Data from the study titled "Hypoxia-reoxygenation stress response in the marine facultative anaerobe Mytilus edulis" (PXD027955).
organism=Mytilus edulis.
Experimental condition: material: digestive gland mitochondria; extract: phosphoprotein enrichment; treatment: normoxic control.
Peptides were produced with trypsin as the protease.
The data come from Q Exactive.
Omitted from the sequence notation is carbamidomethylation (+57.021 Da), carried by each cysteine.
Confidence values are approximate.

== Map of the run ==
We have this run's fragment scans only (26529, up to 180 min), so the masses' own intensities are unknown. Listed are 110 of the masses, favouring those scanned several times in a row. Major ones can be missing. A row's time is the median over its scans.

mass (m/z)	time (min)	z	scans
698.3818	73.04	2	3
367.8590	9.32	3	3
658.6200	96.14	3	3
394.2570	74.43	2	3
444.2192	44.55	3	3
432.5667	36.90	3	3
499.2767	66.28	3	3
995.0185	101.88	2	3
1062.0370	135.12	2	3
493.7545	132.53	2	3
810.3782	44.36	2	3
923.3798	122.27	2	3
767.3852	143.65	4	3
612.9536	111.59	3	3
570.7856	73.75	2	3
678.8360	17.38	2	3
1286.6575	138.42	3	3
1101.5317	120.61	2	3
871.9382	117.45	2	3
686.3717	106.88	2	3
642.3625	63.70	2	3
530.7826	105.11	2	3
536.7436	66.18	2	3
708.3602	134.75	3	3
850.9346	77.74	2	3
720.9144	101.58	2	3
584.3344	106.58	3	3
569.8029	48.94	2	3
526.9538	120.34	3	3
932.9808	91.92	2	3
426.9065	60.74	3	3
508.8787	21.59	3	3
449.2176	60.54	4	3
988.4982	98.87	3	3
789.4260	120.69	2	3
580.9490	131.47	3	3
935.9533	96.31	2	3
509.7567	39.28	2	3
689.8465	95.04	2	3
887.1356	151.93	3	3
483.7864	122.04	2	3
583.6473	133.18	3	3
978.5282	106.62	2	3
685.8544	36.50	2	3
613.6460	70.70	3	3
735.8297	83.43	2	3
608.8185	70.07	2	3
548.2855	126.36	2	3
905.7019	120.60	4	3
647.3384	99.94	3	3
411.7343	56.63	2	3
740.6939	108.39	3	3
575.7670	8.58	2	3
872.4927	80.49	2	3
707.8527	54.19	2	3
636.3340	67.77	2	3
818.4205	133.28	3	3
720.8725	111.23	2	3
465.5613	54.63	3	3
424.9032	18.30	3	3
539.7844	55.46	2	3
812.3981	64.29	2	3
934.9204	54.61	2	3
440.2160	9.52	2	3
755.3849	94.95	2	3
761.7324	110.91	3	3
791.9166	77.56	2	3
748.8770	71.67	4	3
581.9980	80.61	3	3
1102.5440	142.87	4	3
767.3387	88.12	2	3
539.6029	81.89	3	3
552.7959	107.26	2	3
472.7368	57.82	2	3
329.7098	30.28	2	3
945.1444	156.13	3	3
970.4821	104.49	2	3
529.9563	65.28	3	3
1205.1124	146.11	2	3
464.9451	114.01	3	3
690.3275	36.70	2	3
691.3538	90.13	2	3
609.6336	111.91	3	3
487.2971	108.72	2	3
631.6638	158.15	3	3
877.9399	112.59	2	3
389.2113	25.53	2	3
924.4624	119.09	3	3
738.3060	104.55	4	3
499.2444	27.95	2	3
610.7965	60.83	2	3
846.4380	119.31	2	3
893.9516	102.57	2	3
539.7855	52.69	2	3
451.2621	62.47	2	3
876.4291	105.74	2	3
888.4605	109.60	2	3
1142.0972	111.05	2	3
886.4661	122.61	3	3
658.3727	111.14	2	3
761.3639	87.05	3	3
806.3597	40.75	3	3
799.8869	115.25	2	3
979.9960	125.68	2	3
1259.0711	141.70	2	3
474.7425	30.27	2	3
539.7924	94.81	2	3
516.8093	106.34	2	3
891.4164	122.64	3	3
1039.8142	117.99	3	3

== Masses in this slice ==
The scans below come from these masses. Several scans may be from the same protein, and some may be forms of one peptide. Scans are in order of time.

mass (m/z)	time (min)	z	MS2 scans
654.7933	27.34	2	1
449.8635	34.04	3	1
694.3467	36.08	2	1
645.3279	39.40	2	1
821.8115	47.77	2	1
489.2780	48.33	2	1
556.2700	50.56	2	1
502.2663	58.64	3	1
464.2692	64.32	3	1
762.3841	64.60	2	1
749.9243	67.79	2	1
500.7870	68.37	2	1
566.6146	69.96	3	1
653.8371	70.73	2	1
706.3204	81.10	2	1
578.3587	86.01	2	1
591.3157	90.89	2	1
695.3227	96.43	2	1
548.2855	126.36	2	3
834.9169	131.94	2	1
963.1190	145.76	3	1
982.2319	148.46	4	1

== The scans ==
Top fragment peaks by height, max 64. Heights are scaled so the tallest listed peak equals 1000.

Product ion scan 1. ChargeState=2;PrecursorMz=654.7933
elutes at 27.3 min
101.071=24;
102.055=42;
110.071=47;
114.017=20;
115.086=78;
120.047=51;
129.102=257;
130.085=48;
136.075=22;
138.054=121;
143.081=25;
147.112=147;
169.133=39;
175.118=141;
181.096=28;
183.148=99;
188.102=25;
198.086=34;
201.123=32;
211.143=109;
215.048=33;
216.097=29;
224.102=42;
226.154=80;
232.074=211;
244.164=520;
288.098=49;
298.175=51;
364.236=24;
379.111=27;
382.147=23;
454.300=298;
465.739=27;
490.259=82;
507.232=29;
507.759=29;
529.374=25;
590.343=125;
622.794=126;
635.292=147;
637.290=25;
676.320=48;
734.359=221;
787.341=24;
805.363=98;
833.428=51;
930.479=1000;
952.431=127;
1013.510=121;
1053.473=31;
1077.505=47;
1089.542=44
Suggested sequence: ACM[Oxidation]PVVQTACR (confidence 0.99)
What each peak is: y1 175.118 | y4 507.232 | y5 635.292 | y6 734.359 | y7 833.428 | y8 930.479 | y8(2+) 465.739 | y9 1077.505 | b2 232.074 | b3 379.111 | y9-CH4SO 1013.510 | parent-CH4SO(2+) 622.794 | imm Q 101.071

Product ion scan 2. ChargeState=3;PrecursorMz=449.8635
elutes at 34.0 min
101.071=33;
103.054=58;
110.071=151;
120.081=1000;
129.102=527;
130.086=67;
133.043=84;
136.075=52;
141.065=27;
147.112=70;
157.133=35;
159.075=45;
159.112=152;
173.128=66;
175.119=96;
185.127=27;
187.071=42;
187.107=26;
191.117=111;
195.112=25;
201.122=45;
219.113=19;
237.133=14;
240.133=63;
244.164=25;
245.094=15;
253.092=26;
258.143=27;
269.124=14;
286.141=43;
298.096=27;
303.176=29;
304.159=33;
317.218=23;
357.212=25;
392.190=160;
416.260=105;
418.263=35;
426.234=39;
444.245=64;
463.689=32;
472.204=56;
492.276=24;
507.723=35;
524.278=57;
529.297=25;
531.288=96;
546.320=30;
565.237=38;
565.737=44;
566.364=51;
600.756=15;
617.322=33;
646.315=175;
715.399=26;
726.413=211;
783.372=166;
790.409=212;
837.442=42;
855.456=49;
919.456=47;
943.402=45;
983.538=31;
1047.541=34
Suggested sequence: FADACHDDIQR (confidence 0.99)
What each peak is: y1 175.119 | y2 303.176 | y3 416.260 | y4 531.288 | y5 646.315 | y6 783.372 | y6(2+) 392.190 | y7 943.402 | y7(2+) 472.204 | y8(2+) 507.723 | y9(2+) 565.237 | y10(2+) 600.756 | b2 219.113 | y7-NH3(2+) 463.689 | a2 191.117 | int(AD-CO) 159.075 | int(AD) 187.071 | int(HD) 253.092 | int(CH) 298.096 | imm Q 101.071 | imm H 110.071 | imm F 120.081 | imm C(cam) 133.043 | y9(2+) 13C 565.737
Likely also present: ISVKEPM[Oxidation]QTGIK, charge 3, m/z 449.58; its peaks: y1 147.112 | b2 201.122 | y3 317.218 | y4 418.263 | y5 546.320 | y7 790.409 | y8 919.456 | y9 1047.541

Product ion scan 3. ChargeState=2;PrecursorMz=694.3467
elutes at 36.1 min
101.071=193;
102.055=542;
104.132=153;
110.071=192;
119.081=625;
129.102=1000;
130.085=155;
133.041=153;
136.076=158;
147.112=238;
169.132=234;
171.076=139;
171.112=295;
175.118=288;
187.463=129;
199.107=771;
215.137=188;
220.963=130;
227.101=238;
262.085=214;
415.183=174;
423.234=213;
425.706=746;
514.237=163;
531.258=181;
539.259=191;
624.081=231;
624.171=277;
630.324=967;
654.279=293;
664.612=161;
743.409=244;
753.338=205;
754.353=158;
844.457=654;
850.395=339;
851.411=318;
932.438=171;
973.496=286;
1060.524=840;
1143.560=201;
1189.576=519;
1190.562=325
Suggested sequence: TPESETIVNNQR (confidence 0.99)
What each peak is: y1 175.118 | y4 531.258 | y5 630.324 | y6 743.409 | y7 844.457 | y8 973.496 | y9 1060.524 | y10 1189.576 | b2 199.107 | b4 415.183 | y4-NH3 514.237 | a2 171.112 | imm Q 101.071 | imm E 102.055

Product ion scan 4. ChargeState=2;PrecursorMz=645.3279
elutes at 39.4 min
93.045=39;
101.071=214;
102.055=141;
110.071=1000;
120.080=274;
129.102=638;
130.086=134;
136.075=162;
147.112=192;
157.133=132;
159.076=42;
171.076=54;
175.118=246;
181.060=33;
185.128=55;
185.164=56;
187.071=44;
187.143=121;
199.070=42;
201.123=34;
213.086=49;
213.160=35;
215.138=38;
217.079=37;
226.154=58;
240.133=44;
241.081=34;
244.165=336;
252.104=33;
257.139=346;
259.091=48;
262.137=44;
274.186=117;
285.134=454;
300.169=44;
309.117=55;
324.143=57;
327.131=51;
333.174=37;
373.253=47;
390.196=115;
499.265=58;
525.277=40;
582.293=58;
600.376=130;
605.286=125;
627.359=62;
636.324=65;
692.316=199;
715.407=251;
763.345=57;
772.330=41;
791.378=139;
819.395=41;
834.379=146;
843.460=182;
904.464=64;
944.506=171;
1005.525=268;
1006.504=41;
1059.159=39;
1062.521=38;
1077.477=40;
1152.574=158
Suggested sequence: HFTLVSSQGADK (confidence 0.99)
What each peak is: y1 147.112 | y2 262.137 | y3 333.174 | y4 390.196 | y6 605.286 | y7 692.316 | y8 791.378 | y9 904.464 | y10 1005.525 | y11 1152.574 | b2 285.134 | b4 499.265 | y1-H2O 129.102 | y1-NH3 130.086 | a2 257.139 | parent-H2O(2+) 636.324 | int(AD-CO) 159.076 | int(LV-CO) 185.164 | int(AD) 187.071 | int(TL-CO) 187.143 | int(LV) 213.160 | int(TL) 215.138 | imm Q 101.071 | imm H 110.071 | imm F 120.080

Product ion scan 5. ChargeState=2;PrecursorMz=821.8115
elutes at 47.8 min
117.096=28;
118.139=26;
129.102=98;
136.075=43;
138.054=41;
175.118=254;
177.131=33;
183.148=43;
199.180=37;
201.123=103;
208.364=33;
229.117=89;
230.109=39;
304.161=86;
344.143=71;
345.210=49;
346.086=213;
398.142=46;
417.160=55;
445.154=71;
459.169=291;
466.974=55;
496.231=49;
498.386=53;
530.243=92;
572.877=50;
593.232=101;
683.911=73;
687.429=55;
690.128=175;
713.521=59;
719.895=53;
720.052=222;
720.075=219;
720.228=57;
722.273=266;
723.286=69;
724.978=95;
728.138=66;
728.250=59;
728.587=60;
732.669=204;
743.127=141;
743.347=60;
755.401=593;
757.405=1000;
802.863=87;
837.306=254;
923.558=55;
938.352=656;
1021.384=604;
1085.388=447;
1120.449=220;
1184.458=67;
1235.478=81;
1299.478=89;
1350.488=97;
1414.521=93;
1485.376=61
Suggested sequence: IDDDVM[Oxidation]TDECEER (confidence 0.99)
What each peak is: y1 175.118 | y2 304.161 | y4 593.232 | y5 722.273 | y6 837.306 | y7 938.352 | y8 1085.388 | y9 1184.458 | y10 1299.478 | y11 1414.521 | b2 229.117 | b3 344.143 | b4 459.169 | y8-CH4SO 1021.384 | y9-CH4SO 1120.449 | y10-CH4SO 1235.478 | a2 201.123 | int(DDD) 346.086 | int(DDDV) 445.154

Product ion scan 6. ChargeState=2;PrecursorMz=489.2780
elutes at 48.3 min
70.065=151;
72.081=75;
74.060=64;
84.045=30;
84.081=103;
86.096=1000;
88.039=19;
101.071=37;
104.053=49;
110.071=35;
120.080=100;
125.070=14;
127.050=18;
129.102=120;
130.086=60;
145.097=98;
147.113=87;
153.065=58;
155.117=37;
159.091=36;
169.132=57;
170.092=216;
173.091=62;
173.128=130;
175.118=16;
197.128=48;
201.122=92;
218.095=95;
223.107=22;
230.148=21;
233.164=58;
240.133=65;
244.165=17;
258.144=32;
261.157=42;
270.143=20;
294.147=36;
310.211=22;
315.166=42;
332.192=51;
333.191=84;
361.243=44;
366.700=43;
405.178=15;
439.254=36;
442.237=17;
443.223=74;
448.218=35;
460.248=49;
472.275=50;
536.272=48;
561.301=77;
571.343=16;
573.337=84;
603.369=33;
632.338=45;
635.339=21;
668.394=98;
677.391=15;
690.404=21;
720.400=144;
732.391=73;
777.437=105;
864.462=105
Suggested sequence: LSSSIETLK (confidence 0.95)
What each peak is: y1 147.113 | y3 361.243 | y5 603.369 | y6 690.404 | y7 777.437 | y8 864.462 | b2 201.122 | y1-H2O 129.102 | y1-NH3 130.086 | y4-H2O 472.275 | b3-H2O 270.143 | a2 173.128 | imm T 74.060 | imm E-H2O 84.045 | imm K-NH3 84.081 | imm L/I 86.096

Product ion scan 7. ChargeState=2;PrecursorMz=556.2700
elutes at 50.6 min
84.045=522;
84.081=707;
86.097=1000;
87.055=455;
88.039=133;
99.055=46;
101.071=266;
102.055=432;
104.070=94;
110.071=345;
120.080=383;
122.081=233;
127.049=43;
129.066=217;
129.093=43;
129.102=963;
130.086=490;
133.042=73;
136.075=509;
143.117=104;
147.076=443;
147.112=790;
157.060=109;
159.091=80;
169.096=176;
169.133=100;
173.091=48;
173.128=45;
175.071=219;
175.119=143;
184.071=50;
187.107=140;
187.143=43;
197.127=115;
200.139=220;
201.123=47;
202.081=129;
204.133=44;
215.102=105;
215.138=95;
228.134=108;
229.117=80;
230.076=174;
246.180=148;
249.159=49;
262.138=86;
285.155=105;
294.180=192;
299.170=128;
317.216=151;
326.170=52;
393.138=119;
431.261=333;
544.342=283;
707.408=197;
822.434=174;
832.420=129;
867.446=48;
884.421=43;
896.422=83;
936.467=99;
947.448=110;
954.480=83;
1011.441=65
Suggested sequence: SSNDYINAVK picked at isotope +1 (confidence 0.55) / SSN[Deamidated]DYINAVK (confidence 0.35)
What each peak is for the leading candidate: y1 147.112 | y2 246.180 | y3 317.216 | y4 431.261 | y5 544.342 | y6 707.408 | y7 822.434 | y8 936.467 | b2 175.071 | y1-H2O 129.102 | y1-NH3 130.086 | b2-H2O 157.060 | a2 147.076 | int(NAV) 285.155 | int(INA) 299.170 | int(NDY) 393.138 | imm K-NH3 84.081 | imm L/I 86.097 | imm N 87.055 | imm D 88.039 | imm Y 136.075

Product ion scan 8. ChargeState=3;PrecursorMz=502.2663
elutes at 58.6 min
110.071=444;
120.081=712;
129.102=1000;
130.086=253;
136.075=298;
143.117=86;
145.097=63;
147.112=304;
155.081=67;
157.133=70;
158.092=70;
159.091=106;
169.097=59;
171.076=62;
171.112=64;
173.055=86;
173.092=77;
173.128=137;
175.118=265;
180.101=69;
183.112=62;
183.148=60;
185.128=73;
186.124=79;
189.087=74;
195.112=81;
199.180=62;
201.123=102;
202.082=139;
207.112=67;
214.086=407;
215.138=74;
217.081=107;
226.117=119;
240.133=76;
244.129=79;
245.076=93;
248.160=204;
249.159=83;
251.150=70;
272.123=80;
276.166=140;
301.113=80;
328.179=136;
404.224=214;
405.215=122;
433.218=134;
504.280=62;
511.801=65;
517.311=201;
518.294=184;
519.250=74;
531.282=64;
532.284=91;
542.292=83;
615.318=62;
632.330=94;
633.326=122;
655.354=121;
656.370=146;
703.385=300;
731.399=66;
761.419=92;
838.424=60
Suggested sequence: FM[Oxidation]TSGPSHVLALTK (confidence 0.60)
What each peak is: y1 147.112 | y2 248.160 | y10(2+) 511.801 | y1-H2O 129.102 | y1-NH3 130.086 | imm H 110.071 | imm F 120.081

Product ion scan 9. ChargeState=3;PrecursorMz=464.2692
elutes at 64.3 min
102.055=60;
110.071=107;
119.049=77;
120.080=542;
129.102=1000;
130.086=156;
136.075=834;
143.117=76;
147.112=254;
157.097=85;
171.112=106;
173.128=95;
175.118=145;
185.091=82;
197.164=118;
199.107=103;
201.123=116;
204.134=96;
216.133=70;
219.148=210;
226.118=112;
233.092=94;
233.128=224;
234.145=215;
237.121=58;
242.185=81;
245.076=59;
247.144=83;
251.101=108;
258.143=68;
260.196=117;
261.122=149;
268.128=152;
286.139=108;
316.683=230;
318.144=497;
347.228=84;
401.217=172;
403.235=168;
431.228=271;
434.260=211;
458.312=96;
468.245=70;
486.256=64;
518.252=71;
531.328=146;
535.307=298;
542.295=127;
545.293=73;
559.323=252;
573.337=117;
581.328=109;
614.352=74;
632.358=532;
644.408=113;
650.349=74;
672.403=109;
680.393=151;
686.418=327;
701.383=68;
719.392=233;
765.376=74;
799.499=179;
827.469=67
Suggested sequence: KLPYGISPTSLSK (confidence 0.99)
What each peak is: y1 147.112 | y2 234.145 | y3 347.228 | y4 434.260 | y5 535.307 | y6 632.358 | y6(2+) 316.683 | y7 719.392 | b2 242.185 | b5 559.323 | b6 672.403 | y1-H2O 129.102 | y1-NH3 130.086 | y2-H2O 216.133 | y6-H2O 614.352 | y7-H2O 701.383 | b5-NH3 542.295 | a5 531.328 | a6 644.408 | int(GIS) 258.143 | int(SPT-H2O) 268.128 | int(SPT) 286.139 | int(PYG) 318.144 | int(LPYG) 431.228 | int(PTSLS) 486.256 | imm Y 136.075

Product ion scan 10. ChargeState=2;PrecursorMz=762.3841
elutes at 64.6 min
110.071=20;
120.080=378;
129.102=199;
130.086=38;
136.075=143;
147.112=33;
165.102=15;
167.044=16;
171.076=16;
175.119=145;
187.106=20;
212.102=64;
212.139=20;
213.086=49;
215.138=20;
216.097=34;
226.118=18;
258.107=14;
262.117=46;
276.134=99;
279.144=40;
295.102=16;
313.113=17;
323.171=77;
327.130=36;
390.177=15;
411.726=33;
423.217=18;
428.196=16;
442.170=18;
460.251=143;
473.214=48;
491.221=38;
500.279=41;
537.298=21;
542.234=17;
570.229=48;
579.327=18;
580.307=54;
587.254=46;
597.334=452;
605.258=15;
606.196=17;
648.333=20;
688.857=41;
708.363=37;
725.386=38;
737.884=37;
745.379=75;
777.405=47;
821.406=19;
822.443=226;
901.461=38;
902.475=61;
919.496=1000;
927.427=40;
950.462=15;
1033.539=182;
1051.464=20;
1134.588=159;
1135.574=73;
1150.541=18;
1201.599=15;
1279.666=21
Suggested sequence: GGFQTNPPQPPLDR (confidence 0.99)
What each peak is: y1 175.119 | y4 500.279 | y5 597.334 | y6 725.386 | y7 822.443 | y7(2+) 411.726 | y8 919.496 | y8(2+) 460.251 | y9 1033.539 | y10 1134.588 | b3 262.117 | b4 390.177 | b5 491.221 | b6 605.258 | b9 927.427 | y5-H2O 579.327 | y5-NH3 580.307 | y6-NH3 708.363 | y8-NH3 902.475 | b5-H2O 473.214 | b6-H2O 587.254 | int(NP) 212.102 | int(TN) 216.097 | int(PQ) 226.118 | int(FQ) 276.134 | int(PPQ) 323.171 | int(PQPPLD) 648.333 | imm F 120.080

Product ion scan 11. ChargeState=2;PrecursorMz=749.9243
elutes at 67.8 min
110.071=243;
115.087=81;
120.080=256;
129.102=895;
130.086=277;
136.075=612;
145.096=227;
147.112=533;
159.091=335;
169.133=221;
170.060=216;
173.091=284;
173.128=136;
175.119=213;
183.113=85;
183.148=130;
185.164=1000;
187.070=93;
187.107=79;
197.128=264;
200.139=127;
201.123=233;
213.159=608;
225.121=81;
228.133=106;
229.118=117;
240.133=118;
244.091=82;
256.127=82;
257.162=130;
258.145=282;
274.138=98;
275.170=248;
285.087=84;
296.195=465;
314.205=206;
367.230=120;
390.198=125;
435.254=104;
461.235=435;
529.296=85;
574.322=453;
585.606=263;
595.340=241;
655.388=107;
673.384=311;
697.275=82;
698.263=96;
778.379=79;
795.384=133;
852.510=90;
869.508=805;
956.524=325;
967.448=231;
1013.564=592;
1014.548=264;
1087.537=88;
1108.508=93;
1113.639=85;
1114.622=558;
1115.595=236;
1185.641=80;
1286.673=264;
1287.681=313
Suggested sequence: LVTATGSPVVLADQK (confidence 0.99)
What each peak is: y1 147.112 | y2 275.170 | y3 390.198 | y4 461.235 | y5 574.322 | y6 673.384 | y8 869.508 | y8(2+) 435.254 | y9 956.524 | y10 1013.564 | y11 1114.622 | y12 1185.641 | y13 1286.673 | b2 213.159 | b3 314.205 | y1-H2O 129.102 | y1-NH3 130.086 | y2-H2O 257.162 | y2-NH3 258.145 | y6-H2O 655.388 | b3-H2O 296.195 | b4-H2O 367.230 | a2 185.164 | int(TA-CO) 145.096 | int(PV-CO) 169.133 | int(TA) 173.091 | int(VT-CO) 173.128 | int(VT-H2O) 183.113 | int(AD) 187.070 | int(PV) 197.128 | int(VT) 201.123 | int(DQ) 244.091 | int(TAT-H2O) 256.127 | int(TAT) 274.138 | int(PVVLAD) 595.340 | y13 13C 1287.681

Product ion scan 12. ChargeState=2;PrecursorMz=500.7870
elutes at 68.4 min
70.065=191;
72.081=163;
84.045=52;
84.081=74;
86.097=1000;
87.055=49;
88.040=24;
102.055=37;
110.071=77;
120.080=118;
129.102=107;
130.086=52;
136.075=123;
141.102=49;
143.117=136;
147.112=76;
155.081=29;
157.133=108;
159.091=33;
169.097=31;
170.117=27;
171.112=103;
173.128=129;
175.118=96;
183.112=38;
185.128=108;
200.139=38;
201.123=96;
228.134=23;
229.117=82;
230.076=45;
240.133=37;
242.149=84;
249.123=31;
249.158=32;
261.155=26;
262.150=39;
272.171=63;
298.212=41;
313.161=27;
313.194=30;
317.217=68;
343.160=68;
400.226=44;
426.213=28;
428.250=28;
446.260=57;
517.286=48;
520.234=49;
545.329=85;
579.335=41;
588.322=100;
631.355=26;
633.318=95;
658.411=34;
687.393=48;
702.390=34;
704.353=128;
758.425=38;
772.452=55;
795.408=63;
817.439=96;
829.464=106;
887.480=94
Suggested sequence: IDNIVEGIK (confidence 0.99)
What each peak is: y1 147.112 | y3 317.217 | y4 446.260 | y5 545.329 | y6 658.411 | y7 772.452 | y8 887.480 | b2 229.117 | b3 343.160 | y1-H2O 129.102 | y1-NH3 130.086 | y4-H2O 428.250 | a2 201.123 | imm V 72.081 | imm E-H2O 84.045 | imm K-NH3 84.081 | imm L/I 86.097 | imm N 87.055 | imm D 88.040 | imm E 102.055

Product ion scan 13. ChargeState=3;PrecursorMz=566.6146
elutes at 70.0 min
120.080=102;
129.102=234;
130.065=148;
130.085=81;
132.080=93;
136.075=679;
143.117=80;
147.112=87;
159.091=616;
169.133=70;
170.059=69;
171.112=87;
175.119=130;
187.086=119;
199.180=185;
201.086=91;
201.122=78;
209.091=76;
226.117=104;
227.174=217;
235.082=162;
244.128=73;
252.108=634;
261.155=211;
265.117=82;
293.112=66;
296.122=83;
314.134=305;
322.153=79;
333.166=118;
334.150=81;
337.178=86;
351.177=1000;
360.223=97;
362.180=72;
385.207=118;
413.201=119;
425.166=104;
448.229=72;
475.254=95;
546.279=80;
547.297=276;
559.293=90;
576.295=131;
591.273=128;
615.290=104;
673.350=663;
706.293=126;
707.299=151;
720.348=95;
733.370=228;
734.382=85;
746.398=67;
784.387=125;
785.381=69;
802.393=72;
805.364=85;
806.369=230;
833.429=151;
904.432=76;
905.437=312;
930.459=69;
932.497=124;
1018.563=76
Suggested sequence: NHVPVWYEPTDVNK (confidence 0.99)
What each peak is: y1 147.112 | y2 261.155 | y3 360.223 | y4 475.254 | y5 576.295 | y6 673.350 | y6(2+) 337.178 | y7 802.393 | b2 252.108 | b3 351.177 | b4 448.229 | b5 547.297 | b6 733.370 | y1-H2O 129.102 | y1-NH3 130.085 | y2-NH3 244.128 | y7-H2O 784.387 | b2-NH3 235.082 | b3-H2O 333.166 | b3-NH3 334.150 | int(YE-CO) 265.117 | int(YE) 293.112 | int(PTD-H2O) 296.122 | int(PTD) 314.134 | int(PTDV) 413.201 | imm Y 136.075 | imm W 159.091
Likely also present: LLVVDAETDR, charge 2, m/z 565.81; its peaks: y1 175.119 | b2 227.174 | y5 591.273 | y6 706.293 | y7 805.364 | y8 904.432

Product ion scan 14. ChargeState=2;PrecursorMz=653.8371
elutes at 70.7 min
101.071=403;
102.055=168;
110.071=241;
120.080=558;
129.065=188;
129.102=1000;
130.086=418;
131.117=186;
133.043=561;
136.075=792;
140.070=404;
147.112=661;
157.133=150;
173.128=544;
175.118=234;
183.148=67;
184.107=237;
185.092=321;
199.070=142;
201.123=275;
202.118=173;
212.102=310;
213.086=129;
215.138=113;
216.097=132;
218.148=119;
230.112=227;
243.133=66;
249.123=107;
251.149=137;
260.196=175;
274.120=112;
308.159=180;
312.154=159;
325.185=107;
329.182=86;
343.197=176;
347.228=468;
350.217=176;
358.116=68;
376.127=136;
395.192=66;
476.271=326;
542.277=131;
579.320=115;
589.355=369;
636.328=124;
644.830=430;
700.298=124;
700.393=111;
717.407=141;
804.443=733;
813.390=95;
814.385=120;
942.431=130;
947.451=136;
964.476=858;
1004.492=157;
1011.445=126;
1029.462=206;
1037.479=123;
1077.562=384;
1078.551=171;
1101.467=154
Suggested sequence: QTLCSQLESIK (confidence 0.99)
What each peak is: y1 147.112 | y2 260.196 | y3 347.228 | y4 476.271 | y5 589.355 | y6 717.407 | y7 804.443 | y8 964.476 | y9 1077.562 | b2 230.112 | b3 343.197 | y1-H2O 129.102 | y1-NH3 130.086 | y8-NH3 947.451 | b2-H2O 212.102 | b2-NH3 213.086 | b3-H2O 325.185 | b7-H2O 813.390 | b8-H2O 942.431 | b9-H2O 1029.462 | a1 101.071 | a2 202.118 | parent-H2O(2+) 644.830 | int(SI-CO) 173.128 | int(SI) 201.123 | int(TL) 215.138 | int(SQ) 216.097 | int(LE) 243.133 | int(LC) 274.120 | int(SQL) 329.182 | int(CSQ-H2O) 358.116 | int(CSQ) 376.127 | imm E 102.055 | imm C(cam) 133.043

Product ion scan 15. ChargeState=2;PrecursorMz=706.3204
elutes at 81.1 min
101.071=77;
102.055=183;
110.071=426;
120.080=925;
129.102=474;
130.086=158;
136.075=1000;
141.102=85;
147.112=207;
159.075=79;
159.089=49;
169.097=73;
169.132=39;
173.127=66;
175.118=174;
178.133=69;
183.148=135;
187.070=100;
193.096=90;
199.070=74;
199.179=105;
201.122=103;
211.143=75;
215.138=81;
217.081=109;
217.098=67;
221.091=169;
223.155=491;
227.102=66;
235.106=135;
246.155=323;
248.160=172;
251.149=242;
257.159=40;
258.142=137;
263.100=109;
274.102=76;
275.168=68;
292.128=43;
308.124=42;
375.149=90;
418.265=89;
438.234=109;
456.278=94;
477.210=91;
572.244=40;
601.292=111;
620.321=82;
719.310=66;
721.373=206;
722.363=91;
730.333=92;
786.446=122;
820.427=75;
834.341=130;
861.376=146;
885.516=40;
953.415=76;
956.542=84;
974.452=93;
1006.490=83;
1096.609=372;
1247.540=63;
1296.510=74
Suggested sequence: YGSELMEYYQK picked at isotope +1 (confidence 0.99)
What each peak is: y1 147.112 | y2 275.168 | y3 438.234 | y4 601.292 | y5 730.333 | y6 861.376 | y7 974.452 | y10 1247.540 | b2 221.091 | b3 308.124 | y1-H2O 129.102 | y1-NH3 130.086 | y2-H2O 257.159 | y2-NH3 258.142 | a2 193.096 | int(GSE) 274.102 | imm Q 101.071 | imm E 102.055 | imm Y 136.075

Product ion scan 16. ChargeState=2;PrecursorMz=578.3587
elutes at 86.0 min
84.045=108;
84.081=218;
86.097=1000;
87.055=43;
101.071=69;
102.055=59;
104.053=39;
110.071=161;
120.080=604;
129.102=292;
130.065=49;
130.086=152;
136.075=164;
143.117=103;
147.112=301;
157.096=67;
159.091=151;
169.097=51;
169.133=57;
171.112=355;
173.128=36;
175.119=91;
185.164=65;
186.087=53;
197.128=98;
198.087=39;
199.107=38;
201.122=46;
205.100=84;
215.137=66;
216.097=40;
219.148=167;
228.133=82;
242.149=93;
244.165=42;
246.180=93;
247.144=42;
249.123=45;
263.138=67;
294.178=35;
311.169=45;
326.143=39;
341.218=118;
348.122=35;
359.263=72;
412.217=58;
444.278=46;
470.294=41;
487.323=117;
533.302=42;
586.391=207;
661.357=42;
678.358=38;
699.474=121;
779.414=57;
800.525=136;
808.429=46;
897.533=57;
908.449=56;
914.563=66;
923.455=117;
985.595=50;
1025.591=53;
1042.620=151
Suggested sequence: LGANTLVQLVK (confidence 0.99)
What each peak is: y1 147.112 | y2 246.180 | y3 359.263 | y4 487.323 | y5 586.391 | y6 699.474 | y7 800.525 | y8 914.563 | y9 985.595 | y10 1042.620 | b2 171.112 | b3 242.149 | y1-H2O 129.102 | y1-NH3 130.086 | y4-NH3 470.294 | y8-NH3 897.533 | y10-NH3 1025.591 | a2 143.117 | int(AN) 186.087 | int(TL-H2O) 197.128 | int(NT-H2O) 198.087 | int(TL) 215.137 | int(NT) 216.097 | int(VQ) 228.133 | int(LVQ) 341.218 | imm Q-NH3 84.045 | imm K-NH3 84.081 | imm L/I 86.097 | imm N 87.055 | imm Q 101.071

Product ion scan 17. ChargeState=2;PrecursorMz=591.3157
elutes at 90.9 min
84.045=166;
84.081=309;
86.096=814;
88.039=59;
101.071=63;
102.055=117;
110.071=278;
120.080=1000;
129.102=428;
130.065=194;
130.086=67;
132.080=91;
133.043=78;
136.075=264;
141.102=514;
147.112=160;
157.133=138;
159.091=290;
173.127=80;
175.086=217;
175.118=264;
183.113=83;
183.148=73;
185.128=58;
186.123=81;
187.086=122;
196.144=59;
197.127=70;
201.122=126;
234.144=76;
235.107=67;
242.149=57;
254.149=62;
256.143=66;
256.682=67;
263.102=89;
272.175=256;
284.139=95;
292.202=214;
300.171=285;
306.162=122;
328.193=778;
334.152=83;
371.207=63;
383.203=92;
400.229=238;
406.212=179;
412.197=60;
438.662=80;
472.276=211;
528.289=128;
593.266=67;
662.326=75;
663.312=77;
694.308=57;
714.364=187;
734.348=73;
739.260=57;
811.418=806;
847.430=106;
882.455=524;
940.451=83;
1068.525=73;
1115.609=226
Suggested sequence: IWAPWQPQR (confidence 0.99)
What each peak is: y1 175.118 | y3 400.229 | y4 528.289 | y5 714.364 | y6 811.418 | y6(2+) 406.212 | y7 882.455 | y8 1068.525 | b2 300.171 | b3 371.207 | y3-NH3 383.203 | a2 272.175 | int(PWQ) 412.197 | imm Q-NH3 84.045 | imm L/I 86.096 | imm Q 101.071 | imm W 159.091

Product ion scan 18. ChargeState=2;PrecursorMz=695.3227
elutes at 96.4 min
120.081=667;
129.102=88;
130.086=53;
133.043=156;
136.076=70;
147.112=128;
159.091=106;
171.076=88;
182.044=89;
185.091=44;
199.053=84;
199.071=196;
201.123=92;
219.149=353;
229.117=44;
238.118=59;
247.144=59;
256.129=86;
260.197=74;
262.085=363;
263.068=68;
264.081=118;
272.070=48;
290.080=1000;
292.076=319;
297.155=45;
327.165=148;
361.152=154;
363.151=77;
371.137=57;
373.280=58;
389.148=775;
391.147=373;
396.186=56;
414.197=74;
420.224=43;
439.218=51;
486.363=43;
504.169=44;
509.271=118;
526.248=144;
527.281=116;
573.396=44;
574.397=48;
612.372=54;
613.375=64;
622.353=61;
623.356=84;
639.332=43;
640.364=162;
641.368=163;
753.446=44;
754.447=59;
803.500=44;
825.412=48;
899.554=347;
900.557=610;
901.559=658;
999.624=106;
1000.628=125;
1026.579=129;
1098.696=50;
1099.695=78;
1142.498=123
Suggested sequence: unassigned
A peptide near this m/z would explain some peaks: CEVVPSAASLLIK, charge 2, m/z 693.89; its peaks: y1 147.112 | y2 260.197 | b2 290.080 | y3 373.280 | b3 389.148 | y4 486.363 | y5 573.396 | y9 899.554

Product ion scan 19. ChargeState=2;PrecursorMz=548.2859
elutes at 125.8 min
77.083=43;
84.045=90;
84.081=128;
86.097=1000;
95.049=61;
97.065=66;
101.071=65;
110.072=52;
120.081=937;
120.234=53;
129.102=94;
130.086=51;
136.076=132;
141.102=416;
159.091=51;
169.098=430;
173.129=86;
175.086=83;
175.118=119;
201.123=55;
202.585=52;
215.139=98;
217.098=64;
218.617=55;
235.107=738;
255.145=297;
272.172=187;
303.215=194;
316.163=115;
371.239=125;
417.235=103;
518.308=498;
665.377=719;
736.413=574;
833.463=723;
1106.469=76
Suggested sequence: DFPAFFVPR (confidence 0.99)
What each peak is: y1 175.118 | y2 272.172 | y3 371.239 | y4 518.308 | y5 665.377 | y6 736.413 | y7 833.463 | y7(2+) 417.235 | y2-NH3 255.145 | a2 235.107 | int(PA-CO) 141.102 | int(PA) 169.098 | int(FPA) 316.163 | imm F 120.081

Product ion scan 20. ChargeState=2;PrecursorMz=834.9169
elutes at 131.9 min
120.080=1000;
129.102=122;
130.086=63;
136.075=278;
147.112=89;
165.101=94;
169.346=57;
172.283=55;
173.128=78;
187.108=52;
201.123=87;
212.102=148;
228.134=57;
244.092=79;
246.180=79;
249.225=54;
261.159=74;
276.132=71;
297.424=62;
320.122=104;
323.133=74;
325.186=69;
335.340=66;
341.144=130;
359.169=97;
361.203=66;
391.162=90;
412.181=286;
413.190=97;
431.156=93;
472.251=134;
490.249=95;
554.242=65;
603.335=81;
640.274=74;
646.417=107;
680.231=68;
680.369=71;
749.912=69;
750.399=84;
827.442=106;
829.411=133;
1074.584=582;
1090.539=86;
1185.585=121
Suggested sequence: FQDGFPNLFIEDVK (confidence 0.99)
What each peak is: y1 147.112 | y2 246.180 | y3 361.203 | y4 490.249 | y5 603.335 | y6 750.399 | y9 1074.584 | b2 276.132 | b3 391.162 | y1-H2O 129.102 | y1-NH3 130.086 | b4-NH3 431.156 | int(PN) 212.102 | int(NL) 228.134 | int(QD) 244.092 | int(LF) 261.159 | int(DGF) 320.122 | int(PNL) 325.186 | int(FPN) 359.169 | int(FPNL) 472.251 | imm F 120.080

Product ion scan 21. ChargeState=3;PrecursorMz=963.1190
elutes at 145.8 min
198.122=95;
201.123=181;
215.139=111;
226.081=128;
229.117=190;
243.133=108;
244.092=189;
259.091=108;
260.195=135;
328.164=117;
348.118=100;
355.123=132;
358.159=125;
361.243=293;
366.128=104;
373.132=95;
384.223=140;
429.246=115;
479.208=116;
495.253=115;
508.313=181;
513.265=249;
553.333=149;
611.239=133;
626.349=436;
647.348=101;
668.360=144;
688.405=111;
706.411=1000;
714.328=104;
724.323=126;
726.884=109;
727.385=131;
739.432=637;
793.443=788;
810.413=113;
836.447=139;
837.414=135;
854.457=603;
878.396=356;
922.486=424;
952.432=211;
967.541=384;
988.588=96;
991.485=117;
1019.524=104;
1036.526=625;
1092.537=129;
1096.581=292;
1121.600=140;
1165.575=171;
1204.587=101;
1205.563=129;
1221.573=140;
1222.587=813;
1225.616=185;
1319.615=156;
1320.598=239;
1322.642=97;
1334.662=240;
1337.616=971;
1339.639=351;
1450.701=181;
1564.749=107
Suggested sequence: SVS[Phospho]KELLDLEENLDGENESPTFTLK (confidence 0.70) / S[Phospho]VSKELLDLEENLDGENESPTFTLK (confidence 0.30)
What each peak is for the leading candidate: y2 260.195 | y3 361.243 | y4 508.313 | y6 706.411 | y7 793.443 | y8 922.486 | y9 1036.526 | y10 1165.575 | y11 1222.587 | y12 1337.616 | y13 1450.701 | y14 1564.749 | b5 611.239 | b6 724.323 | b7 837.414 | b8 952.432 | y6-H2O 688.405 | y11-H2O 1204.587 | y11-NH3 1205.563 | y12-H2O 1319.615 | y12-NH3 1320.598 | b4-H3PO4 384.223 | b5-H3PO4 513.265 | b6-H3PO4 626.349 | b7-H3PO4 739.432 | b8-H3PO4 854.457 | b9-H3PO4 967.541 | b10-H3PO4 1096.581 | b11-H3PO4 1225.616 | b13-H3PO4(2+) 726.884 | int(LD-CO) 201.123 | int(TL) 215.139 | int(EN-H2O) 226.081 | int(LD) 229.117 | int(EL) 243.133 | int(EN) 244.092 | int(EE) 259.091 | int(EEN-H2O) 355.123 | int(DLE) 358.159 | int(EEN) 373.132 | b13-H3PO4(2+) 13C 727.385

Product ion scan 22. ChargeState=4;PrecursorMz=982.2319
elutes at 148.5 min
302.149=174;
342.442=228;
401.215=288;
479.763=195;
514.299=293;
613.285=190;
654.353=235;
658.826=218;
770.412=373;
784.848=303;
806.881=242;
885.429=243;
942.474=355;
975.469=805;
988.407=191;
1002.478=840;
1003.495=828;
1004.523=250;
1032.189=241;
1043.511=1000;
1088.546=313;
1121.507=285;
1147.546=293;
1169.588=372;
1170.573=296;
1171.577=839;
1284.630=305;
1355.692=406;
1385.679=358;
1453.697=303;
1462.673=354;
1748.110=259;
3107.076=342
Suggested sequence: FPGVISADTNPGGGTTDYAVHIFHDALQTGDFTSFLR picked at isotope +1 (confidence 0.90)
What each peak is: y6 770.412 | y7 885.429 | y8 942.474 | y9 1043.511 | y10 1171.577 | y12 1355.692 | y20(2+) 1169.588 | b3 302.149 | b4 401.215 | b5 514.299 | b10 1002.478 | y13-NH3 1453.697 | b7-H2O 654.353

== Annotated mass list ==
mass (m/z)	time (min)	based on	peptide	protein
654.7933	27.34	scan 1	ACM[Oxidation]PVVQTACR	GLG1 (A0A8S3VGQ8)
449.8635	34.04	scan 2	FADACHDDIQR	GLG1 (A0A8S3VGQ8)
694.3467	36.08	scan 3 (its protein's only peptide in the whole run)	TPESETIVNNQR	AF6 (A0A8S3RF69) (rests on one peptide)
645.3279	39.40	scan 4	HFTLVSSQGADK	Protein HTATIP2 (A0A8S3UWW6)
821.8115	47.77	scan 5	IDDDVM[Oxidation]TDECEER	GLG1 (A0A8S3VGQ8)
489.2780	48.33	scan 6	LSSSIETLK	RMDN3 (A0A8S3TVW5)
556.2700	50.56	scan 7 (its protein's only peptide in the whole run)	SSNDYINAVK picked at isotope +1 (uncertain)	Tyrosine-protein phosphatase non-receptor type 5,Receptor-type tyrosine-protein phosphatase eta (A0A8S3PVS8) (rests on one peptide)
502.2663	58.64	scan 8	FM[Oxidation]TSGPSHVLALTK (uncertain)	NME8 (A0A8S3QGN5), if the peptide is right
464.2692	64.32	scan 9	KLPYGISPTSLSK	Peroxisomal membrane protein PEX16 (A0A8S3PVE6)
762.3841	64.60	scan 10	GGFQTNPPQPPLDR	Peroxisomal membrane protein PEX16 (A0A8S3PVE6)
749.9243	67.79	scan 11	LVTATGSPVVLADQK	FAS1 domain-containing protein (A0A8S3V5S4)
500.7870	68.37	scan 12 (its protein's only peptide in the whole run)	IDNIVEGIK	YidC (A0A8S3UXP7) (rests on one peptide)
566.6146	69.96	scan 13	NHVPVWYEPTDVNK	K16330 (A0A8S3QAM9)
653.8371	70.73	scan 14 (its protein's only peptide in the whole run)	QTLCSQLESIK	PSAP (A0A8S3UA94) (rests on one peptide)
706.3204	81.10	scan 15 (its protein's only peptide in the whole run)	YGSELMEYYQK picked at isotope +1	YidC (A0A8S3UXP7) (rests on one peptide)
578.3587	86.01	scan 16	LGANTLVQLVK	FAS1 domain-containing protein (A0A8S3V5S4)
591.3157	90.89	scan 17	IWAPWQPQR	K16330 (A0A8S3QAM9)
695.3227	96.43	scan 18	no label	-
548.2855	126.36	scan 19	DFPAFFVPR	K16330 (A0A8S3QAM9)
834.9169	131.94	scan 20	FQDGFPNLFIEDVK	Ribose-phosphate pyrophosphokinase 3, chloroplastic,Ribose-phosphate pyrophosphokinase 4,Ribose-phosphate pyrophosphokinase 3, mitochondrial (A0A8S3STC7)
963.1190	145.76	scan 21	SVS[Phospho]KELLDLEENLDGENESPTFTLK (site uncertain)	Peroxisomal membrane protein PEX16 (A0A8S3PVE6)
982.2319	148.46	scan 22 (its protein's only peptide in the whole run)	FPGVISADTNPGGGTTDYAVHIFHDALQTGDFTSFLR picked at isotope +1	L-threonine 3-dehydrogenase, mitochondrial (A0A8S3S1N7) (rests on one peptide)

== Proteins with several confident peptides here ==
- Scans 1, 2 and 5: 3 peptides of GLG1 (MEDL_68491, A0A8S3VGQ8). These scans cover residues 353-363, 628-638 and 655-667 of its 1026 residues.
- Scans 9, 10 and 21: 3 peptides of Peroxisomal membrane protein PEX16 (MEDL_2328, A0A8S3PVE6). These scans cover residues 138-151, 161-185 and 220-232 of its 354 residues.
- Scans 11 and 16: 2 peptides of FAS1 domain-containing protein (MEDL_64573, A0A8S3V5S4). These scans cover residues 31-41 and 128-142 of its 298 residues.
- Scans 12 and 15: 2 peptides of YidC (MEDL_62053, A0A8S3UXP7). These scans cover residues 167-177 and 400-408 of its 413 residues.
- Scans 13, 17 and 19: 3 peptides of K16330 (MEDL_6946, A0A8S3QAM9). These scans cover residues 24-32, 434-447 and 627-635 of its 639 residues.